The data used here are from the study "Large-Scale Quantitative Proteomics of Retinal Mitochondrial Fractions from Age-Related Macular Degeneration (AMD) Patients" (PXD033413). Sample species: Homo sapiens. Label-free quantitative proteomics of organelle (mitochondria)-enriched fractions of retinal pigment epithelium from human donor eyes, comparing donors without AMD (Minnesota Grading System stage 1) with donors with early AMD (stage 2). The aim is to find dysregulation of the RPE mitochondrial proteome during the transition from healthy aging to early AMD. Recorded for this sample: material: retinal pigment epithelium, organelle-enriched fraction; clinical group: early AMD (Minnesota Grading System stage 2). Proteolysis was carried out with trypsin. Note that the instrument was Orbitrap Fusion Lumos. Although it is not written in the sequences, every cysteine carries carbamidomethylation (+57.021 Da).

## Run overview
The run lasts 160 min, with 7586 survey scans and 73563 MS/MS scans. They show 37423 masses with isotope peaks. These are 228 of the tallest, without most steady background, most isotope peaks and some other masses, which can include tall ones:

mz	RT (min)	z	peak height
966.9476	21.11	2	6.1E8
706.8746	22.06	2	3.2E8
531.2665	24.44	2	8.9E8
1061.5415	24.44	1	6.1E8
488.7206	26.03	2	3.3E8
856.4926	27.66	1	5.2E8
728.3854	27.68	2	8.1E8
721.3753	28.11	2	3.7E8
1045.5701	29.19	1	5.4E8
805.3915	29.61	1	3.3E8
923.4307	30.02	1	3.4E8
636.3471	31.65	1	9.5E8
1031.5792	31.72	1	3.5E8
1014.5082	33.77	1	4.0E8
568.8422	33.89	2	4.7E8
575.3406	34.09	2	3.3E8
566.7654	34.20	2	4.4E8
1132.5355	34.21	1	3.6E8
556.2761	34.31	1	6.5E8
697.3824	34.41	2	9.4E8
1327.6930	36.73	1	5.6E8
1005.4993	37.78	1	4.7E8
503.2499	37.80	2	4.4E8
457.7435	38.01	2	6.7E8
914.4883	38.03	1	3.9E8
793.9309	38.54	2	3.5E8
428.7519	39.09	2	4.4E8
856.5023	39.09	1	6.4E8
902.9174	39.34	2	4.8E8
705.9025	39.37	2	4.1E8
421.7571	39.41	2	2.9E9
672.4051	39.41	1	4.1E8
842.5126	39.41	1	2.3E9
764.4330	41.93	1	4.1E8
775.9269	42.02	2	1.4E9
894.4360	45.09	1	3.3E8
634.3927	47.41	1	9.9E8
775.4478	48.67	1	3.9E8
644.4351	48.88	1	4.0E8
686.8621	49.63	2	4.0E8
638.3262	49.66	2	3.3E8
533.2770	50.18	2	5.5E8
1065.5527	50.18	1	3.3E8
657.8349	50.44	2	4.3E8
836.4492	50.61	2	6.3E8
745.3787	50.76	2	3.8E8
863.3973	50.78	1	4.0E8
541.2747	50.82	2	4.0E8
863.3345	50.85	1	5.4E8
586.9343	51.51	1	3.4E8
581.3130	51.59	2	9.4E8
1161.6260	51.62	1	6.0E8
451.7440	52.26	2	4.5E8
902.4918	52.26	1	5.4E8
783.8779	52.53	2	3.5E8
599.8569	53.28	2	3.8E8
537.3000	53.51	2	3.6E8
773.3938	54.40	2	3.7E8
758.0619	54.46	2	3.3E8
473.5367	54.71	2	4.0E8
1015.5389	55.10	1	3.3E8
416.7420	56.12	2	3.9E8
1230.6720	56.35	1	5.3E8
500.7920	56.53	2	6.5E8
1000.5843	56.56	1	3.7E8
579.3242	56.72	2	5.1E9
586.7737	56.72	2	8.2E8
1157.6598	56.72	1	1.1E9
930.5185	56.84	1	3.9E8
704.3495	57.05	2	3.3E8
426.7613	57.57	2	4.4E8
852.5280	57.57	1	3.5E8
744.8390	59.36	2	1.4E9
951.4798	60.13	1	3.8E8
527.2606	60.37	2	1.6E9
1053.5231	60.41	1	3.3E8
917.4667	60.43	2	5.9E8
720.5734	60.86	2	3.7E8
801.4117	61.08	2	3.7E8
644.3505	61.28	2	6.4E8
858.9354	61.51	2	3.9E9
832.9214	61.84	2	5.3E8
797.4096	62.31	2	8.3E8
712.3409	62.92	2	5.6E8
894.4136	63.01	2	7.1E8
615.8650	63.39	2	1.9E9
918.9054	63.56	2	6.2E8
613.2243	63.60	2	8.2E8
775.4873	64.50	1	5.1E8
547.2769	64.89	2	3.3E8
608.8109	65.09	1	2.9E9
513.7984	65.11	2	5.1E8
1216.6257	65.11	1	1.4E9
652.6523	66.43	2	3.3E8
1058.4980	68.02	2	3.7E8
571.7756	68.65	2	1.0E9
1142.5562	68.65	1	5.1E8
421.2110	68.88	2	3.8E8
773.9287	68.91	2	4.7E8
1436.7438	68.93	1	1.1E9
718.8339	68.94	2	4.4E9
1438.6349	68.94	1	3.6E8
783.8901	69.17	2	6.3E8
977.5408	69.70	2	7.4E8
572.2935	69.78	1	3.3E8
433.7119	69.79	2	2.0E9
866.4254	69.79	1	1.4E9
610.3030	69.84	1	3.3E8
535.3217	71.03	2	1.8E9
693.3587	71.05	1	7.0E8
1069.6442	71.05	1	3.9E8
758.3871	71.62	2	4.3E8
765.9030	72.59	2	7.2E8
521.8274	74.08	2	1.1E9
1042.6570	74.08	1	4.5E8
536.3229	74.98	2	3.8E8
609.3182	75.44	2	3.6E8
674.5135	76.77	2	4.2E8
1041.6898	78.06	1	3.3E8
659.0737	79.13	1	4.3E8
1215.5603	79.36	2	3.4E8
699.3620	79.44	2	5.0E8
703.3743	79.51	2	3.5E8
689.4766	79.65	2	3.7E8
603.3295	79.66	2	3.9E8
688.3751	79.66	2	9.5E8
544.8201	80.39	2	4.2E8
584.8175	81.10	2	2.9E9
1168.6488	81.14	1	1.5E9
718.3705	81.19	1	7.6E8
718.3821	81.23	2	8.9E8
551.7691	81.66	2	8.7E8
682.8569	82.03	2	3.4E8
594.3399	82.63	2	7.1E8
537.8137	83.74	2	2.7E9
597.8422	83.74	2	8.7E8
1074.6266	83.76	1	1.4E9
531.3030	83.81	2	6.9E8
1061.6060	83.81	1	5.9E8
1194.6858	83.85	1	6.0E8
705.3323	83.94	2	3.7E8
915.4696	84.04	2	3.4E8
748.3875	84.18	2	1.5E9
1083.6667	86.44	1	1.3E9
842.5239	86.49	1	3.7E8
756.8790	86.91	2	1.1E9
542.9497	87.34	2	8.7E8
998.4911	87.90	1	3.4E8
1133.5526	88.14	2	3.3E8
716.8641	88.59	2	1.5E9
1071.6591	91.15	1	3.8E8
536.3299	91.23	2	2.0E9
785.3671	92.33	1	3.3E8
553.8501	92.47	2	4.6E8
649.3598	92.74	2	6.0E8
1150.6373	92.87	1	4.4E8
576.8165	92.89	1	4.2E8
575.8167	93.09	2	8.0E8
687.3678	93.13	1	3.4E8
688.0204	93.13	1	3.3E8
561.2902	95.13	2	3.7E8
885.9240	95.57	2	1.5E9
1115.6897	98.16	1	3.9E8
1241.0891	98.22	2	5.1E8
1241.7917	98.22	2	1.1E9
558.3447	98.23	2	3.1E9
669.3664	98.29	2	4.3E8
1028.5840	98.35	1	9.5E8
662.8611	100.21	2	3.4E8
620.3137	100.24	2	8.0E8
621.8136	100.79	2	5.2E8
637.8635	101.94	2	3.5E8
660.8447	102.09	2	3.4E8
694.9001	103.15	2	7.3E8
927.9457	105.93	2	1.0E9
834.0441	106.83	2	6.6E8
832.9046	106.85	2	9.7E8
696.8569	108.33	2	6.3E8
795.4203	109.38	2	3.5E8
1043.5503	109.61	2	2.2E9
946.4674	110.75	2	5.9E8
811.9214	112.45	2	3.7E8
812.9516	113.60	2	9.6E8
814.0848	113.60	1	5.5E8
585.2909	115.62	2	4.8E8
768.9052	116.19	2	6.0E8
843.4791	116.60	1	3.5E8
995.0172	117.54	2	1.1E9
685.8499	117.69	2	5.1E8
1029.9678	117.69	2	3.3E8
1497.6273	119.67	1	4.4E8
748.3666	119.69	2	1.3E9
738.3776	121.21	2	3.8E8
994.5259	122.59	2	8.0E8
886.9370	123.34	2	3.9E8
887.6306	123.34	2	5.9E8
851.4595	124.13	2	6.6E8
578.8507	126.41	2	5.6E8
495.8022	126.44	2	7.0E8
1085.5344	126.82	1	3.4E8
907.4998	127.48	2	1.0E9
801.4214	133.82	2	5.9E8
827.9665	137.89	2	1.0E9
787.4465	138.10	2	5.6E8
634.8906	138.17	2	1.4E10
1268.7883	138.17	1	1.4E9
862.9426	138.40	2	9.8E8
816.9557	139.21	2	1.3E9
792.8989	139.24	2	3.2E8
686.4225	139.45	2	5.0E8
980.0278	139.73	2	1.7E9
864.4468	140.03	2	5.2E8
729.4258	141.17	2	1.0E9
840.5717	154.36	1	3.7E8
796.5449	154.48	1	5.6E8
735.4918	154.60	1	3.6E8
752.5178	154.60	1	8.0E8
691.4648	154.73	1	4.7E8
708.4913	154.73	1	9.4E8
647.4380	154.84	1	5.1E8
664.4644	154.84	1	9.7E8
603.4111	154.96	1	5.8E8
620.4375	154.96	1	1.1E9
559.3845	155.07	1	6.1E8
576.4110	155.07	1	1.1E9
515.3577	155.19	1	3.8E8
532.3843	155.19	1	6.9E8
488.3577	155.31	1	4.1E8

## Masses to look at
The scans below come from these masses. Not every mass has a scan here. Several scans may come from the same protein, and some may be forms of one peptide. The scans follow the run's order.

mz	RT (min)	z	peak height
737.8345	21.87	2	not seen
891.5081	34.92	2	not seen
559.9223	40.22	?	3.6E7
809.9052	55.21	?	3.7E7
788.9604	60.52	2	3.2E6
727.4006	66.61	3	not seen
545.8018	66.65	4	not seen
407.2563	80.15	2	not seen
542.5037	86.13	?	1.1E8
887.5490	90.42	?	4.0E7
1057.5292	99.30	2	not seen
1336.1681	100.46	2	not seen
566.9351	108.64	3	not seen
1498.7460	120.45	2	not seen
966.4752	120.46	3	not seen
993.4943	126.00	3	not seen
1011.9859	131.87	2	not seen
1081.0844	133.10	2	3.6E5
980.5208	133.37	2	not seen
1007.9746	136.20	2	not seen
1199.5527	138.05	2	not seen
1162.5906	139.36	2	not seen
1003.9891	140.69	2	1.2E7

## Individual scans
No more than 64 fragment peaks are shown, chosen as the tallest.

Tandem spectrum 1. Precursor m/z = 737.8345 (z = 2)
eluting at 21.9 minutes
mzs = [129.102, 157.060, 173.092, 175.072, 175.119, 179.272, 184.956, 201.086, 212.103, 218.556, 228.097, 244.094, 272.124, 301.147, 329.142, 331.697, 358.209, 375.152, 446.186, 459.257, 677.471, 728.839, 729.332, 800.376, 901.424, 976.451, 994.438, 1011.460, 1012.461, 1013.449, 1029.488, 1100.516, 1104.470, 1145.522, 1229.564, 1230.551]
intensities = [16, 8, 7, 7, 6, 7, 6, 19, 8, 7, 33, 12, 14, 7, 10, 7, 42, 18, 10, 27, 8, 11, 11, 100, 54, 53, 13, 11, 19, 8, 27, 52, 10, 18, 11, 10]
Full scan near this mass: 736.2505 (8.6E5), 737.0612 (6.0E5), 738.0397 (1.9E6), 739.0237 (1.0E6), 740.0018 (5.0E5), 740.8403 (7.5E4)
Proposed peptide: SSAEAQTPEDTPNK (prob. 0.99)
Protein: Trans-Golgi network integral membrane protein 2 (TGOLN2, O43493)
Annotated peaks:
129.102: y(1)-H2O
157.060: b(2)-H2O
173.092: AE-CO internal
175.072: b(2)
201.086: AE internal
212.103: PN internal
228.097: b(3)-H2O
272.124: AEA internal
358.209: y(3)
375.152: b(4)
446.186: b(5)
459.257: y(4)
728.839: parent-H2O++
729.332: parent-NH3++
800.376: y(7)
901.424: y(8)
1011.460: y(9)-H2O
1012.461: y(9)-NH3
1029.488: y(9)
1100.516: y(10)
1229.564: y(11)

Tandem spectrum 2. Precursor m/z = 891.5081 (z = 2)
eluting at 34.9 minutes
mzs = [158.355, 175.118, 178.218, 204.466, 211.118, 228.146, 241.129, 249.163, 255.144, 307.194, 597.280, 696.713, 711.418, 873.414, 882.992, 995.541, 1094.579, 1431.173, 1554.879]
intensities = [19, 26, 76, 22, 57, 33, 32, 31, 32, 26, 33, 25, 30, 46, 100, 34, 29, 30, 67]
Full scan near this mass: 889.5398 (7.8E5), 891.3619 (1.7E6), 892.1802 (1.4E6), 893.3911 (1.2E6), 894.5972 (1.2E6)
Proposed peptide: ARPILHVSHEVSIAPR (prob. 0.90)
Protein: Integrin alpha-7 (ITGA7, Q13683)
Annotated peaks:
175.118: y(1)
211.118: b(2)-NH3
228.146: b(2)
255.144: y(2)-NH3
307.194: b(3)-H2O
711.418: b(13)-H2O++
882.992: parent-NH3++
995.541: y(9)
1094.579: y(10)
1554.879: y(14)

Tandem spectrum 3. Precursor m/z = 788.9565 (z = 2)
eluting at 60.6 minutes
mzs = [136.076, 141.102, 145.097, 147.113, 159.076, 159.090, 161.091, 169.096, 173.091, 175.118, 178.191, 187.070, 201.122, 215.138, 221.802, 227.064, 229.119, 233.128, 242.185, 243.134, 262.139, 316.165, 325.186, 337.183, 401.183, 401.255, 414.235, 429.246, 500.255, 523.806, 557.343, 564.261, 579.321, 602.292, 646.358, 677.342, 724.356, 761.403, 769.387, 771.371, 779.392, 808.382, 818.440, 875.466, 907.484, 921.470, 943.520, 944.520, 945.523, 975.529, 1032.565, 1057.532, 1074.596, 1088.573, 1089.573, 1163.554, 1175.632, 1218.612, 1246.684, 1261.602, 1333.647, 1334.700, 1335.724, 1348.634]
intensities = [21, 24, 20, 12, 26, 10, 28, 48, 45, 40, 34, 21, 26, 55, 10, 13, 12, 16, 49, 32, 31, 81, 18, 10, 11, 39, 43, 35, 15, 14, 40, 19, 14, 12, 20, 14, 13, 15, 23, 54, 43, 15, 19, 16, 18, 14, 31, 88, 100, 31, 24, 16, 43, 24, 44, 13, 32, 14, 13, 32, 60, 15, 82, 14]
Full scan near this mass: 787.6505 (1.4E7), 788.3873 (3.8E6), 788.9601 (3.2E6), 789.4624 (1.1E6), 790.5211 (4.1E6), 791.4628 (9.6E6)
Proposed peptide: LKPAFIKPYGTVTAA (prob. 0.80); anything else (prob. 0.20)
Protein: Trifunctional enzyme subunit beta, mitochondrial (HADHB, P55084), if the peptide is right
Annotated peaks:
136.076: immonium Y
161.091: y(2)
242.185: b(2)
262.139: y(3)
557.343: b(5)
779.392: y(8)
907.484: y(9)
1335.724: y(13)

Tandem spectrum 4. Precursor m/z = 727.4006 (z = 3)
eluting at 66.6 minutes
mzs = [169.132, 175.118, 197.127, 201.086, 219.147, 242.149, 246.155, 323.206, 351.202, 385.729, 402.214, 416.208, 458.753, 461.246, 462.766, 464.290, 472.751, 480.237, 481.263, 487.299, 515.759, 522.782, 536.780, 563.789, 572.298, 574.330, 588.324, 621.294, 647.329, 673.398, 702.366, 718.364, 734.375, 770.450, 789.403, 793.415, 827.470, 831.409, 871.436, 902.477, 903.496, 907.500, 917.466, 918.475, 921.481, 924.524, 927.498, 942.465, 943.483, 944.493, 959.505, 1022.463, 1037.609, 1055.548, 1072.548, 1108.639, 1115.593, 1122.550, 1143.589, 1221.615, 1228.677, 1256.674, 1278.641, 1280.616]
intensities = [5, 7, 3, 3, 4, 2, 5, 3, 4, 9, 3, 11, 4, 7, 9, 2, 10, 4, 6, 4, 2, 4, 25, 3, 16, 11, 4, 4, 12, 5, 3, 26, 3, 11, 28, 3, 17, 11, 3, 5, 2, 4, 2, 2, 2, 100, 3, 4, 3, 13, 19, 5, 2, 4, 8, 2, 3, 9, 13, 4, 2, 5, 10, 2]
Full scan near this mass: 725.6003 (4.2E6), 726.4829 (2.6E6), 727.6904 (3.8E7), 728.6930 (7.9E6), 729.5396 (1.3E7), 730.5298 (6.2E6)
Proposed peptide: LSLHHNELQALPGPVLSQAR (prob. 0.99)
Protein: Chondroadherin-like protein (CHADL, Q6NUI6)
Annotated peaks:
169.132: PV-CO internal
175.118: y(1)
197.127: PV internal
242.149: LQ internal
246.155: y(2)
351.202: PGPV internal
385.729: y(7)++
416.208: b(7)++
461.246: y(4)
462.766: y(9)++
472.751: b(8)++
536.780: b(9)++
563.789: b(10)-NH3++
572.298: b(10)++
574.330: y(5)
588.324: b(5)
673.398: y(6)
702.366: b(6)
770.450: y(7)
827.470: y(8)
831.409: b(7)
907.500: y(9)-NH3
924.524: y(9)
944.493: b(8)
959.505: b(18)-NH3++
1037.609: y(10)
1072.548: b(9)
1108.639: y(11)
1143.589: b(10)
1228.677: a(11)
1256.674: b(11)
Likely interfering peptide: AGESVLVHGASGGVGLAACQIAR/3 at m/z 727.38, with y(4) 487.299, y(5) 647.329, y(6) 718.364, y(7) 789.403, b(8) 793.415, b(10) 921.481, y(11) 1115.593, b(13) 1122.550, b(14) 1221.615, b(15) 1278.641

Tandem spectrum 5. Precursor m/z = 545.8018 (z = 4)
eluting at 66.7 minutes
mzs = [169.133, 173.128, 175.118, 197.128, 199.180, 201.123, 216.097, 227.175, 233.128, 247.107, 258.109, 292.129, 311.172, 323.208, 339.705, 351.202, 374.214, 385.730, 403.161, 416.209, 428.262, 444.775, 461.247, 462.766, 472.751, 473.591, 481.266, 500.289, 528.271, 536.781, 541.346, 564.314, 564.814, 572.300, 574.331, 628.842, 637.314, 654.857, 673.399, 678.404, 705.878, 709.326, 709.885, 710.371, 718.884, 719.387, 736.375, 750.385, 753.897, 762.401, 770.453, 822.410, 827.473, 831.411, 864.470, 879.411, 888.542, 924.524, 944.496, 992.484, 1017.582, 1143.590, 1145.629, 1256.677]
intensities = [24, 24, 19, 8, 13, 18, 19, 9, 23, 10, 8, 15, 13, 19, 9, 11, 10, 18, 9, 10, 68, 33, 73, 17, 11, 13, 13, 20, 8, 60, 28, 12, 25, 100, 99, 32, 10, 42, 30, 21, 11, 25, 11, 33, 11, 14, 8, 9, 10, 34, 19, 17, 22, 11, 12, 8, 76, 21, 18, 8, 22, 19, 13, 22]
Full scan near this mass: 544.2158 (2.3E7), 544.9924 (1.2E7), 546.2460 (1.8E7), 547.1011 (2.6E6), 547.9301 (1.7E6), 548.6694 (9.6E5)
Same neutral mass as scan 4, in a different charge state and at about the same time. Recurring here: scan 4's y(4), y(5), y(6), y(7), y(7)++, y(8), y(9) and y(9)++.
Proposed peptide: LSLHHNELQALPGPVLSQAR (prob. 0.99)
Protein: Chondroadherin-like protein (CHADL, Q6NUI6)
Annotated peaks:
169.133: PV-CO internal
173.128: a(2)
175.118: y(1)
197.128: PV internal
201.123: b(2)
216.097: SQ internal
351.202: PGPV internal
374.214: y(3)
385.730: y(7)++
416.209: b(7)++
461.247: y(4)
462.766: y(9)++
472.751: b(8)++
528.271: b(9)-NH3++
536.781: b(9)++
572.300: b(10)++
574.331: y(5)
628.842: b(11)++
673.399: y(6)
705.878: b(13)++
770.453: y(7)
827.473: y(8)
831.411: b(7)
924.524: y(9)
944.496: b(8)
1143.590: b(10)
1256.677: b(11)
Likely interfering peptide: LSQYQEPLHLPGVR/3 at m/z 546.30, with y(4) 428.262, y(5) 541.346, y(6) 678.404, y(8) 888.542, y(9) 1017.582

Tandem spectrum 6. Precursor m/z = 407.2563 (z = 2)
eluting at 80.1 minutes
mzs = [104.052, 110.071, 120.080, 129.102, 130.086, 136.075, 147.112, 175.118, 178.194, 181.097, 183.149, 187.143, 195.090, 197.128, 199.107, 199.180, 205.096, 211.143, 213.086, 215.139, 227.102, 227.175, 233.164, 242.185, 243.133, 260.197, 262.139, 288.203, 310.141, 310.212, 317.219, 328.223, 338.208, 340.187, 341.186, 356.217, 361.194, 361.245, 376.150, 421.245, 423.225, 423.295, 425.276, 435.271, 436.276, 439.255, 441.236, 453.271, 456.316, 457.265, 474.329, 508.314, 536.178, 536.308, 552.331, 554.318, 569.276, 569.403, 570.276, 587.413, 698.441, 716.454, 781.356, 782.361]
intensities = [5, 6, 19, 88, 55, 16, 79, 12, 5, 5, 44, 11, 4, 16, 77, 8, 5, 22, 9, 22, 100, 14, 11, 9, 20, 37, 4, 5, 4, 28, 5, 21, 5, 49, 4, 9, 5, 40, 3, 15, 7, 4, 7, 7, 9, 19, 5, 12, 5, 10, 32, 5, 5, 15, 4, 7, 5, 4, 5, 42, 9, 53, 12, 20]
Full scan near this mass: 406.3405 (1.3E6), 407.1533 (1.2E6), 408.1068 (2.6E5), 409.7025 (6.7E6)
Proposed peptide: PEILTLK (prob. 0.99)
Protein: Autotaxin (ENPP2, Q13822)
Annotated peaks:
129.102: y(1)-H2O
130.086: y(1)-NH3
147.112: y(1)
187.143: LT-CO internal
197.128: LT-H2O internal
199.107: a(2)
199.180: IL-CO internal
215.139: LT internal
227.102: b(2)
227.175: IL internal
242.185: y(2)-H2O
243.133: EI internal
260.197: y(2)
310.212: ILT-H2O internal
328.223: ILT internal
338.208: EIL-H2O internal
340.187: b(3)
356.217: EIL internal
361.245: y(3)
425.276: a(4)
453.271: b(4)
456.316: y(4)-H2O
457.265: EILT internal
474.329: y(4)
536.308: b(5)-H2O
554.318: b(5)
569.403: y(5)-H2O
587.413: y(5)
698.441: y(6)-H2O
716.454: y(6)

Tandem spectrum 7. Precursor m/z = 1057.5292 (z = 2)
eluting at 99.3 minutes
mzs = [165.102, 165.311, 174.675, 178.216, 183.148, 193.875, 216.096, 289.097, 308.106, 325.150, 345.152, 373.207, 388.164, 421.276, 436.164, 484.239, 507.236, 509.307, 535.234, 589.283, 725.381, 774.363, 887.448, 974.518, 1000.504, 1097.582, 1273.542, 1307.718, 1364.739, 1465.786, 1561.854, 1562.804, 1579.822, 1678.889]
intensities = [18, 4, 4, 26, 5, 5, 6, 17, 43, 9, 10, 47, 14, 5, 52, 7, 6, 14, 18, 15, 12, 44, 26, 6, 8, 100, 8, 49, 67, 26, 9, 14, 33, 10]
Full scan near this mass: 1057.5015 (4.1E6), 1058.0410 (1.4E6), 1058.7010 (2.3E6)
Proposed peptide: FCQVNTGPLPLLGQSEPEK (prob. 0.99)
Protein: D-glutamate cyclase, mitochondrial (DGLUCY, Q7Z3D6)
Annotated peaks:
216.096: NT internal
289.097: CQ internal
308.106: b(2)
373.207: y(3)
388.164: CQV internal
436.164: b(3)
484.239: y(4)-H2O
507.236: a(4)
509.307: PLLGQ internal
535.234: b(4)
589.283: y(5)
774.363: y(7)
887.448: y(8)
1097.582: y(10)
1307.718: y(12)
1364.739: y(13)
1465.786: y(14)
1562.804: y(15)-NH3
1579.822: y(15)
1678.889: y(16)

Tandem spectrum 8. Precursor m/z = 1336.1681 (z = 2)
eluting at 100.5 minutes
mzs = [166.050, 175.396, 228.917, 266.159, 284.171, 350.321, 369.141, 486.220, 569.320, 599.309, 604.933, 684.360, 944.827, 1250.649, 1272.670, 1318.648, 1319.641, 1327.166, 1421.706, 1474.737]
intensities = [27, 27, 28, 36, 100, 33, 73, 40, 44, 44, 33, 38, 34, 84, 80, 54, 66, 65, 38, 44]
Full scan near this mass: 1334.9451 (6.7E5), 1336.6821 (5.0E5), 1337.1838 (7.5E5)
Proposed peptide: EQEVLIDEQLHSPEGLAVDWVHK (prob. 0.90)
Protein: Low-density lipoprotein receptor-related protein 8 (LRP8, Q14114)
Annotated peaks:
266.159: y(2)-H2O
284.171: y(2)
369.141: b(3)-H2O
486.220: b(4)
569.320: y(4)
599.309: b(5)
684.360: y(5)
1250.649: y(11)
1327.166: parent-H2O++
1421.706: b(12)
1474.737: y(13)

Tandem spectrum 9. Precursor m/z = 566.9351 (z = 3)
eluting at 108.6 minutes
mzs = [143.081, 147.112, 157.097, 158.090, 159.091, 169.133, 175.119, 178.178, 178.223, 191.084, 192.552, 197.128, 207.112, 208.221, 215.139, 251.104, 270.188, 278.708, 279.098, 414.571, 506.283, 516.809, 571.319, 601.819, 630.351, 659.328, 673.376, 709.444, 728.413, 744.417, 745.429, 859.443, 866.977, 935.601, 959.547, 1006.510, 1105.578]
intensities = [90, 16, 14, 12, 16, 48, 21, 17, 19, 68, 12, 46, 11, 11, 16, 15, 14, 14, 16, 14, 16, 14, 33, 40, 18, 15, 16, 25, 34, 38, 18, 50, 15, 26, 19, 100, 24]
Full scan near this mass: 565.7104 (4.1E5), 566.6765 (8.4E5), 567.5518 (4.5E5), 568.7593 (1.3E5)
Proposed peptide: SMYDPVFDATFHLR (prob. 0.99)
Protein: Autotaxin (ENPP2, Q13822)
Annotated peaks:
158.090: y(1)-NH3
175.119: y(1)
191.084: a(2)
601.819: y(10)++
659.328: y(11)++
673.376: y(5)
744.417: y(6)
859.443: y(7)
1006.510: y(8)
1105.578: y(9)

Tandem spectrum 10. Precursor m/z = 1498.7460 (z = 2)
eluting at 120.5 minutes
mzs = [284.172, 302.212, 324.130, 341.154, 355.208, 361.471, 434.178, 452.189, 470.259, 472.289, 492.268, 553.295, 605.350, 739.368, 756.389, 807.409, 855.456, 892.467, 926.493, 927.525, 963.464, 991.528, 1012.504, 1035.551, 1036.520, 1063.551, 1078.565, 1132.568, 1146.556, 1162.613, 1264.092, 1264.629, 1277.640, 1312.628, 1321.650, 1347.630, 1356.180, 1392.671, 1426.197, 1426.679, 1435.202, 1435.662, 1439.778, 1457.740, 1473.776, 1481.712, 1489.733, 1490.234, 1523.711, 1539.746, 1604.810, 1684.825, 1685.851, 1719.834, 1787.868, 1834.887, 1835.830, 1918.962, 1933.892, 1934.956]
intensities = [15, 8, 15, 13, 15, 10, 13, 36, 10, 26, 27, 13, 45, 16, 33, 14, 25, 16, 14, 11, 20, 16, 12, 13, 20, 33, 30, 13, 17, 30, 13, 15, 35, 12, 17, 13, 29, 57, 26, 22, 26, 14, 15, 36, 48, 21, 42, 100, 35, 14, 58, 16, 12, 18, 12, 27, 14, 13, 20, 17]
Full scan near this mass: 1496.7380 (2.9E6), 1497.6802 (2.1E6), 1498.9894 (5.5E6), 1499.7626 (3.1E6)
Proposed peptide: VADALTNAVAHVDDMPNALSALSDLHAHK (prob. 0.99)
Protein: Hemoglobin subunit alpha (HBA1, P69905) (or a close relative)
Annotated peaks:
284.172: y(2)
355.208: y(3)
470.259: b(5)
492.268: y(4)
553.295: b(6)-H2O
605.350: y(5)
739.368: b(8)-NH3
756.389: b(8)
807.409: y(7)
855.456: b(9)
926.493: b(10)
991.528: y(9)
1035.551: a(11)
1063.551: b(11)
1078.565: y(10)
1162.613: b(12)
1277.640: b(13)
1312.628: b(26)-H2O++
1321.650: b(26)++
1356.180: y(26)++
1392.671: b(14)
1473.776: y(14)
1489.733: parent-H2O++
1490.234: parent-NH3++
1523.711: b(15)
1604.810: y(15)
1719.834: y(16)
1834.887: y(17)

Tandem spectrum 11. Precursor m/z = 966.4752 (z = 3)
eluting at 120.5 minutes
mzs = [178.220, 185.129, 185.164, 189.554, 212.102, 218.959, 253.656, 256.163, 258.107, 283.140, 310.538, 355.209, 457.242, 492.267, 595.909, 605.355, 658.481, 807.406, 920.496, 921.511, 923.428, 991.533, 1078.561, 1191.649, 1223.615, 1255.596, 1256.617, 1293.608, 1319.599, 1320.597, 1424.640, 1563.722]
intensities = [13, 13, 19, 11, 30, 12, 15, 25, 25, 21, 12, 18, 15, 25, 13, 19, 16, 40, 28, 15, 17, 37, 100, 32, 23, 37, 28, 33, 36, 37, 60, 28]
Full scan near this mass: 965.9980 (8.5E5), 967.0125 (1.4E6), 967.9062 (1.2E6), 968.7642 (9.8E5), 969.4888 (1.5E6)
Compared with scan 10, the neutral mass is about 99.07 Da lighter. The peaks in common include that scan's y(3), y(4), y(5), y(7), y(9) and y(10). Moved by the same mass: that scan's b(14) to 1293.608 (b(13) here), b(15) to 1424.640 (b(14) here).
Proposed peptide: ADALTNAVAHVDDMPNALSALSDLHAHK (prob. 0.90)
Protein: Hemoglobin subunit alpha (HBA1, P69905) (or a close relative)
Annotated peaks:
185.129: AL internal
212.102: PN internal
258.107: b(3)
283.140: PNA internal
355.209: y(3)
492.267: y(4)
605.355: y(5)
807.406: y(7)
920.496: y(8)
991.533: y(9)
1078.561: y(10)
1191.649: y(11)
1255.596: y(24)-NH3++
1293.608: b(13)
1424.640: b(14)

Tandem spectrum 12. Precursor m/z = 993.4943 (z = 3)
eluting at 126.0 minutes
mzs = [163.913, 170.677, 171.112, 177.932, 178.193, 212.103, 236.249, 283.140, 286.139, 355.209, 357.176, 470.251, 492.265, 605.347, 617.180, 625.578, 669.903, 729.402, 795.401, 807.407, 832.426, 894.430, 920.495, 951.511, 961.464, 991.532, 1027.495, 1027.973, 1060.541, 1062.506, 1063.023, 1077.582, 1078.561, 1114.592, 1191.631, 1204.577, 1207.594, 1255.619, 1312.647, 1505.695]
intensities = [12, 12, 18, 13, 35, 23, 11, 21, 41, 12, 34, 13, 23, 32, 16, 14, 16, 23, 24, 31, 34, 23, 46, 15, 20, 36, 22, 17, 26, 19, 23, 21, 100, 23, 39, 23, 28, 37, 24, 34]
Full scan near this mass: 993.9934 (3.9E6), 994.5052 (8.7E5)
Proposed peptide: VADALTNAVAHVD(-h2o)DMPNALSALSDLHAHK (prob. 0.40); VADALTNAVAHVDD(-h2o)MPNALSALSDLHAHK (prob. 0.40); anything else (prob. 0.20)
Protein: Hemoglobin subunit alpha (HBA1, P69905) (or a close relative)
Annotated peaks for the leading candidate:
171.112: b(2)
212.103: PN internal
283.140: PNA internal
286.139: b(3)
355.209: y(3)
357.176: b(4)
492.265: y(4)
605.347: y(5)
807.407: y(7)
894.430: b(18)++
920.495: y(8)
991.532: y(9)
1060.541: y(10)-H2O
1062.506: y(20)++
1078.561: y(10)
1191.631: y(11)
1204.577: y(23)++
1312.647: b(26)++
1505.695: b(15)

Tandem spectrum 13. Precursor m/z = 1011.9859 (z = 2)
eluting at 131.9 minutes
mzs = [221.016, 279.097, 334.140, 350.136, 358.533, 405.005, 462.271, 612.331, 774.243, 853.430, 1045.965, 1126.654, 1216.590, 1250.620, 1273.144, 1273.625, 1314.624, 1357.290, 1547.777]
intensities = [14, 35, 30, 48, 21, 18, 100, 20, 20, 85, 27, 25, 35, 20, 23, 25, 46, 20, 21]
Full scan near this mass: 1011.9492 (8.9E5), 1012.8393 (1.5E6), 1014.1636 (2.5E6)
Proposed peptide: YDAFLVTNM(ox)VPMYPAFK (prob. 0.90)
Protein: Autotaxin (ENPP2, Q13822)
Annotated peaks:
279.097: b(2)
334.140: DAF internal
350.136: b(3)
462.271: y(4)
853.430: y(7)
1250.620: y(11)-CH4SO
1314.624: y(11)

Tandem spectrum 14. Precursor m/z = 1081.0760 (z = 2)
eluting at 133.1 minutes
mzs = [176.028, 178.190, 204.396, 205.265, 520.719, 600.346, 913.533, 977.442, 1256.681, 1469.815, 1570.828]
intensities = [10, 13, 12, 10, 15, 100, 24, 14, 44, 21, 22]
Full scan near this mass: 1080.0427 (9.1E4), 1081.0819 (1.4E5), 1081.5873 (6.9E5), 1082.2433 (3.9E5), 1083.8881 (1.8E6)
Proposed peptide: LSNYLTNVDDITLVPGTLGR (prob. 0.90)
Protein: Autotaxin (ENPP2, Q13822)
Annotated peaks:
600.346: y(6)
913.533: y(9)
1256.681: y(12)
1469.815: y(14)
1570.828: y(15)

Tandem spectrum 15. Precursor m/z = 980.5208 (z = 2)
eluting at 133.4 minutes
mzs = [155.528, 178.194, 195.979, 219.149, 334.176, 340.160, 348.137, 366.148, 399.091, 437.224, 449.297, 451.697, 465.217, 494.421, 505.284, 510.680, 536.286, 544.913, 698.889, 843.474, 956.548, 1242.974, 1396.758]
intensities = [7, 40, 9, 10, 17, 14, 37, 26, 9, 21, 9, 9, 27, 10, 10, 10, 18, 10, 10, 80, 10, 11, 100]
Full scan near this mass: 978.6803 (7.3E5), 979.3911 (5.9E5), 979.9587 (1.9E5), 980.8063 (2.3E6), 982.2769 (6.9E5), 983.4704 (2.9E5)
Proposed peptide: MSFVVPNQTLPQLNIMK (prob. 0.90)
Protein: Inositol polyphosphate 5-phosphatase OCRL (OCRL, Q01968)
Annotated peaks:
334.176: SFV internal
340.160: PNQ internal
348.137: b(3)-H2O
366.148: b(3)
437.224: a(4)
465.217: b(4)
505.284: y(4)
698.889: y(12)++
843.474: y(7)
956.548: y(8)
1396.758: y(12)

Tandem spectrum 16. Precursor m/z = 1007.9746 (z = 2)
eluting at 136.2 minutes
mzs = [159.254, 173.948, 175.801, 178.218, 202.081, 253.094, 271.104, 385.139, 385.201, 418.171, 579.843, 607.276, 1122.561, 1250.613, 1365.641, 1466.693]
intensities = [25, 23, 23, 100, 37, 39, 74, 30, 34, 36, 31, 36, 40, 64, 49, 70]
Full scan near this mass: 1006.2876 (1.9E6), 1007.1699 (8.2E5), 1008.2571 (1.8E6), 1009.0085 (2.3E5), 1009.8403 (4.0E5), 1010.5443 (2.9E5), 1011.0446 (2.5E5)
Proposed peptide: NSSFLTDGASAMLIMAEEK (prob. 0.90)
Protein: Trifunctional enzyme subunit beta, mitochondrial (HADHB, P55084)
Annotated peaks:
202.081: b(2)
271.104: b(3)-H2O
418.171: b(4)-H2O
607.276: y(5)
1122.561: y(10)
1250.613: y(12)
1365.641: y(13)
1466.693: y(14)

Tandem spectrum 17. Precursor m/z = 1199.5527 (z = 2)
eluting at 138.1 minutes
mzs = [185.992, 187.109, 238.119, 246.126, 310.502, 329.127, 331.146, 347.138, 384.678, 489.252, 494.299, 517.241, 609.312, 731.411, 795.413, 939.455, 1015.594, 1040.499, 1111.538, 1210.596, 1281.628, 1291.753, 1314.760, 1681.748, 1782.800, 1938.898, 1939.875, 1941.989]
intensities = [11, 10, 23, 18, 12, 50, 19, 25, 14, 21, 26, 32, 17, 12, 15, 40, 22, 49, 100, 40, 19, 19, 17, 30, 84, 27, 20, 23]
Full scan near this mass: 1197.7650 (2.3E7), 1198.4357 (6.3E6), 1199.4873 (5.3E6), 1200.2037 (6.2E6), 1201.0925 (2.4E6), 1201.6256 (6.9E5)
Proposed peptide: VSCLGVTD(-h2o)DGMAVATGSWDSFLK (prob. 0.45); VSCLGVTDD(-h2o)GMAVATGSWDSFLK (prob. 0.45); anything else (prob. 0.10)
Protein: Guanine nucleotide-binding protein G(I)/G(S)/G(T) subunit beta-1 (GNB1, P62873) (or a close relative)
Annotated peaks for the leading candidate:
187.109: b(2)
329.127: b(3)-H2O
347.138: b(3)
494.299: y(4)
517.241: b(5)
609.312: y(5)
795.413: y(6)
939.455: y(8)
1040.499: y(9)
1111.538: y(10)
1210.596: y(11)
1281.628: y(12)
1681.748: y(16)
1782.800: y(17)
1938.898: y(19)

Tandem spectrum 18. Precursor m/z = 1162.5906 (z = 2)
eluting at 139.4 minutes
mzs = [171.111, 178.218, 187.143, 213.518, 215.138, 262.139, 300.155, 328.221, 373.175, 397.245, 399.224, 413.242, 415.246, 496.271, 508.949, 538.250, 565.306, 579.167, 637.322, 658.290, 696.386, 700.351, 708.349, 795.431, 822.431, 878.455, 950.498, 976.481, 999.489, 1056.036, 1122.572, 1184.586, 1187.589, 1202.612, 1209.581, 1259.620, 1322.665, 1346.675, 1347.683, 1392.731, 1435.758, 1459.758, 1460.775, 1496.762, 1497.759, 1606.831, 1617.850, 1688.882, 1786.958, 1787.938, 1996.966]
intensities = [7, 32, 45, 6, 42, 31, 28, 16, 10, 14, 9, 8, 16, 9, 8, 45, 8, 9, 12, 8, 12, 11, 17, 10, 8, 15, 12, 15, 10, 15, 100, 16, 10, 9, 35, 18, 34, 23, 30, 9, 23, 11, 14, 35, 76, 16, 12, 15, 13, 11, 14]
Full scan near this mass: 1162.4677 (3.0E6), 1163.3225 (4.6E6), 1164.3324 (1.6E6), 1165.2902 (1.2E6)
Proposed peptide: TLISSTDFLSHPFGIAVFEDK (prob. 0.99)
Protein: Low-density lipoprotein receptor-related protein 8 (LRP8, Q14114)
Annotated peaks:
187.143: a(2)
215.138: b(2)
262.139: y(2)
328.221: b(3)
373.175: y(3)-H2O
397.245: b(4)-H2O
538.250: y(4)
637.322: y(5)
700.351: b(7)-H2O
708.349: y(6)
878.455: y(8)
1122.572: y(10)
1184.586: b(11)-H2O
1202.612: b(11)
1259.620: y(11)
1346.675: y(12)
1347.683: y(12) M+1
1459.758: y(13)
1606.831: y(14)
1786.958: b(17)
1996.966: y(18)
Likely interfering peptide: GLQDFDTLLLSGDGNTLYVGAR/2 at m/z 1163.09, with b(2) 171.111, y(5) 565.306, y(9) 950.498, y(12) 1209.581, y(13) 1322.665, y(14) 1435.758

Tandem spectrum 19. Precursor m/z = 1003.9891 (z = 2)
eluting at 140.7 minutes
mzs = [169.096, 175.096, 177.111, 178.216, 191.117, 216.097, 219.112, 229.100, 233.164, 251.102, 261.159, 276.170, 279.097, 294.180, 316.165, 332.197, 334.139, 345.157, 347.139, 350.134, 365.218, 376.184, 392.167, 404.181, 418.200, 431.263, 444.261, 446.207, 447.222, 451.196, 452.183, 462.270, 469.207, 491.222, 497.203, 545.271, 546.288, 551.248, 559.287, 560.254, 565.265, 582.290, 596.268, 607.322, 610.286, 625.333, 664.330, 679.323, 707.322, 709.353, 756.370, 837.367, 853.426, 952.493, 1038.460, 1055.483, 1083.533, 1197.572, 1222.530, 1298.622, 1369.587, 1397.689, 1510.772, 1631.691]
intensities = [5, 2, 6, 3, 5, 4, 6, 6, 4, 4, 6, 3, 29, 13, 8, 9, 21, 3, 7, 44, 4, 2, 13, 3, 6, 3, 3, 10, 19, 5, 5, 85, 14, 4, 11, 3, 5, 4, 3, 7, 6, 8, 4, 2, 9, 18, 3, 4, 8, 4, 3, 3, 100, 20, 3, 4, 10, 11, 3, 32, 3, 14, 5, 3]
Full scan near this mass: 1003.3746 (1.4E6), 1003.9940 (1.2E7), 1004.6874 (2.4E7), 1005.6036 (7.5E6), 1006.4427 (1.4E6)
Against scan 13, the neutral mass is about 15.99 Da lighter. The peaks in common include scan 13's b(2), b(3), y(4) and y(7). Moved by the same mass: that scan's y(11) to 1298.622.
Proposed peptide: YDAFLVTNMVPMYPAFK (prob. 0.99)
Protein: Autotaxin (ENPP2, Q13822)
Annotated peaks:
169.096: PA internal
191.117: AF-CO internal
216.097: TN internal
219.112: AF internal
229.100: PM internal
233.164: FL-CO internal
251.102: a(2)
261.159: FL internal
276.170: y(2)-H2O
279.097: b(2)
294.180: y(2)
316.165: PAF internal
332.197: AFL internal
334.139: DAF internal
345.157: NMV internal
347.139: TNM internal
350.134: b(3)
365.218: y(3)
431.263: AFLV internal
444.261: y(4)-H2O
446.207: VTNM internal
447.222: DAFL internal
462.270: y(4)
469.207: a(4)
497.203: b(4)
560.254: PMYPA internal
582.290: a(5)
610.286: b(5)
625.333: y(5)
707.322: PMYPAF internal
709.353: b(6)
756.370: y(6)
853.426: y(7)
952.493: y(8)
1038.460: b(9)-NH3
1055.483: b(9)
1083.533: y(9)
1197.572: y(10)
1298.622: y(11)
1397.689: y(12)
1510.772: y(13)

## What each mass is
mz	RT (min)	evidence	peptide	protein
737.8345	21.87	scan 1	SSAEAQTPEDTPNK	TGOLN2
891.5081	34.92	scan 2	ARPILHVSHEVSIAPR	ITGA7
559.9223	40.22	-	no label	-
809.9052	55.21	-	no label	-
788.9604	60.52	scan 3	LKPAFIKPYGTVTAA (uncertain)	HADHB, if the peptide is right
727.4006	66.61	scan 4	LSLHHNELQALPGPVLSQAR	CHADL
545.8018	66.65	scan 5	LSLHHNELQALPGPVLSQAR	CHADL
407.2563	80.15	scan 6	PEILTLK	ENPP2
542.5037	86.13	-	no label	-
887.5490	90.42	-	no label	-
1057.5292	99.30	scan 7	FCQVNTGPLPLLGQSEPEK	DGLUCY
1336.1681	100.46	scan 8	EQEVLIDEQLHSPEGLAVDWVHK	LRP8
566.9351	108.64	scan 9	SMYDPVFDATFHLR	ENPP2
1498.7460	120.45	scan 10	VADALTNAVAHVDDMPNALSALSDLHAHK	HBA1 (or a close relative)
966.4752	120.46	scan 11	ADALTNAVAHVDDMPNALSALSDLHAHK	HBA1 (or a close relative)
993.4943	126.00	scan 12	VADALTNAVAHVD(-h2o)DMPNALSALSDLHAHK (site uncertain)	HBA1 (or a close relative)
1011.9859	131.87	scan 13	YDAFLVTNM(ox)VPMYPAFK	ENPP2
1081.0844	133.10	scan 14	LSNYLTNVDDITLVPGTLGR	ENPP2
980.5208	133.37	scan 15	MSFVVPNQTLPQLNIMK	OCRL
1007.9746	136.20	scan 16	NSSFLTDGASAMLIMAEEK	HADHB
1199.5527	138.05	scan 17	VSCLGVTD(-h2o)DGMAVATGSWDSFLK (site uncertain)	GNB1 (or a close relative)
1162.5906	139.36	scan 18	TLISSTDFLSHPFGIAVFEDK	LRP8
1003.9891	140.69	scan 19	YDAFLVTNMVPMYPAFK	ENPP2

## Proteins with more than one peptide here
- Scans 6, 9, 13, 14 and 19: 4 peptides of Autotaxin (ENPP2, Q13822). These scans cover residues 232-245, 373-392, 694-710 and 847-853 of its 863 residues.
- Scans 8 and 18: 2 peptides of Low-density lipoprotein receptor-related protein 8 (LRP8, Q14114). These scans cover residues 487-509 and 620-640 of its 963 residues.
- Scans 10, 11 and 12: 2 peptides of Hemoglobin subunit alpha (HBA1, P69905). These scans cover residues 63-91 of its 142 residues.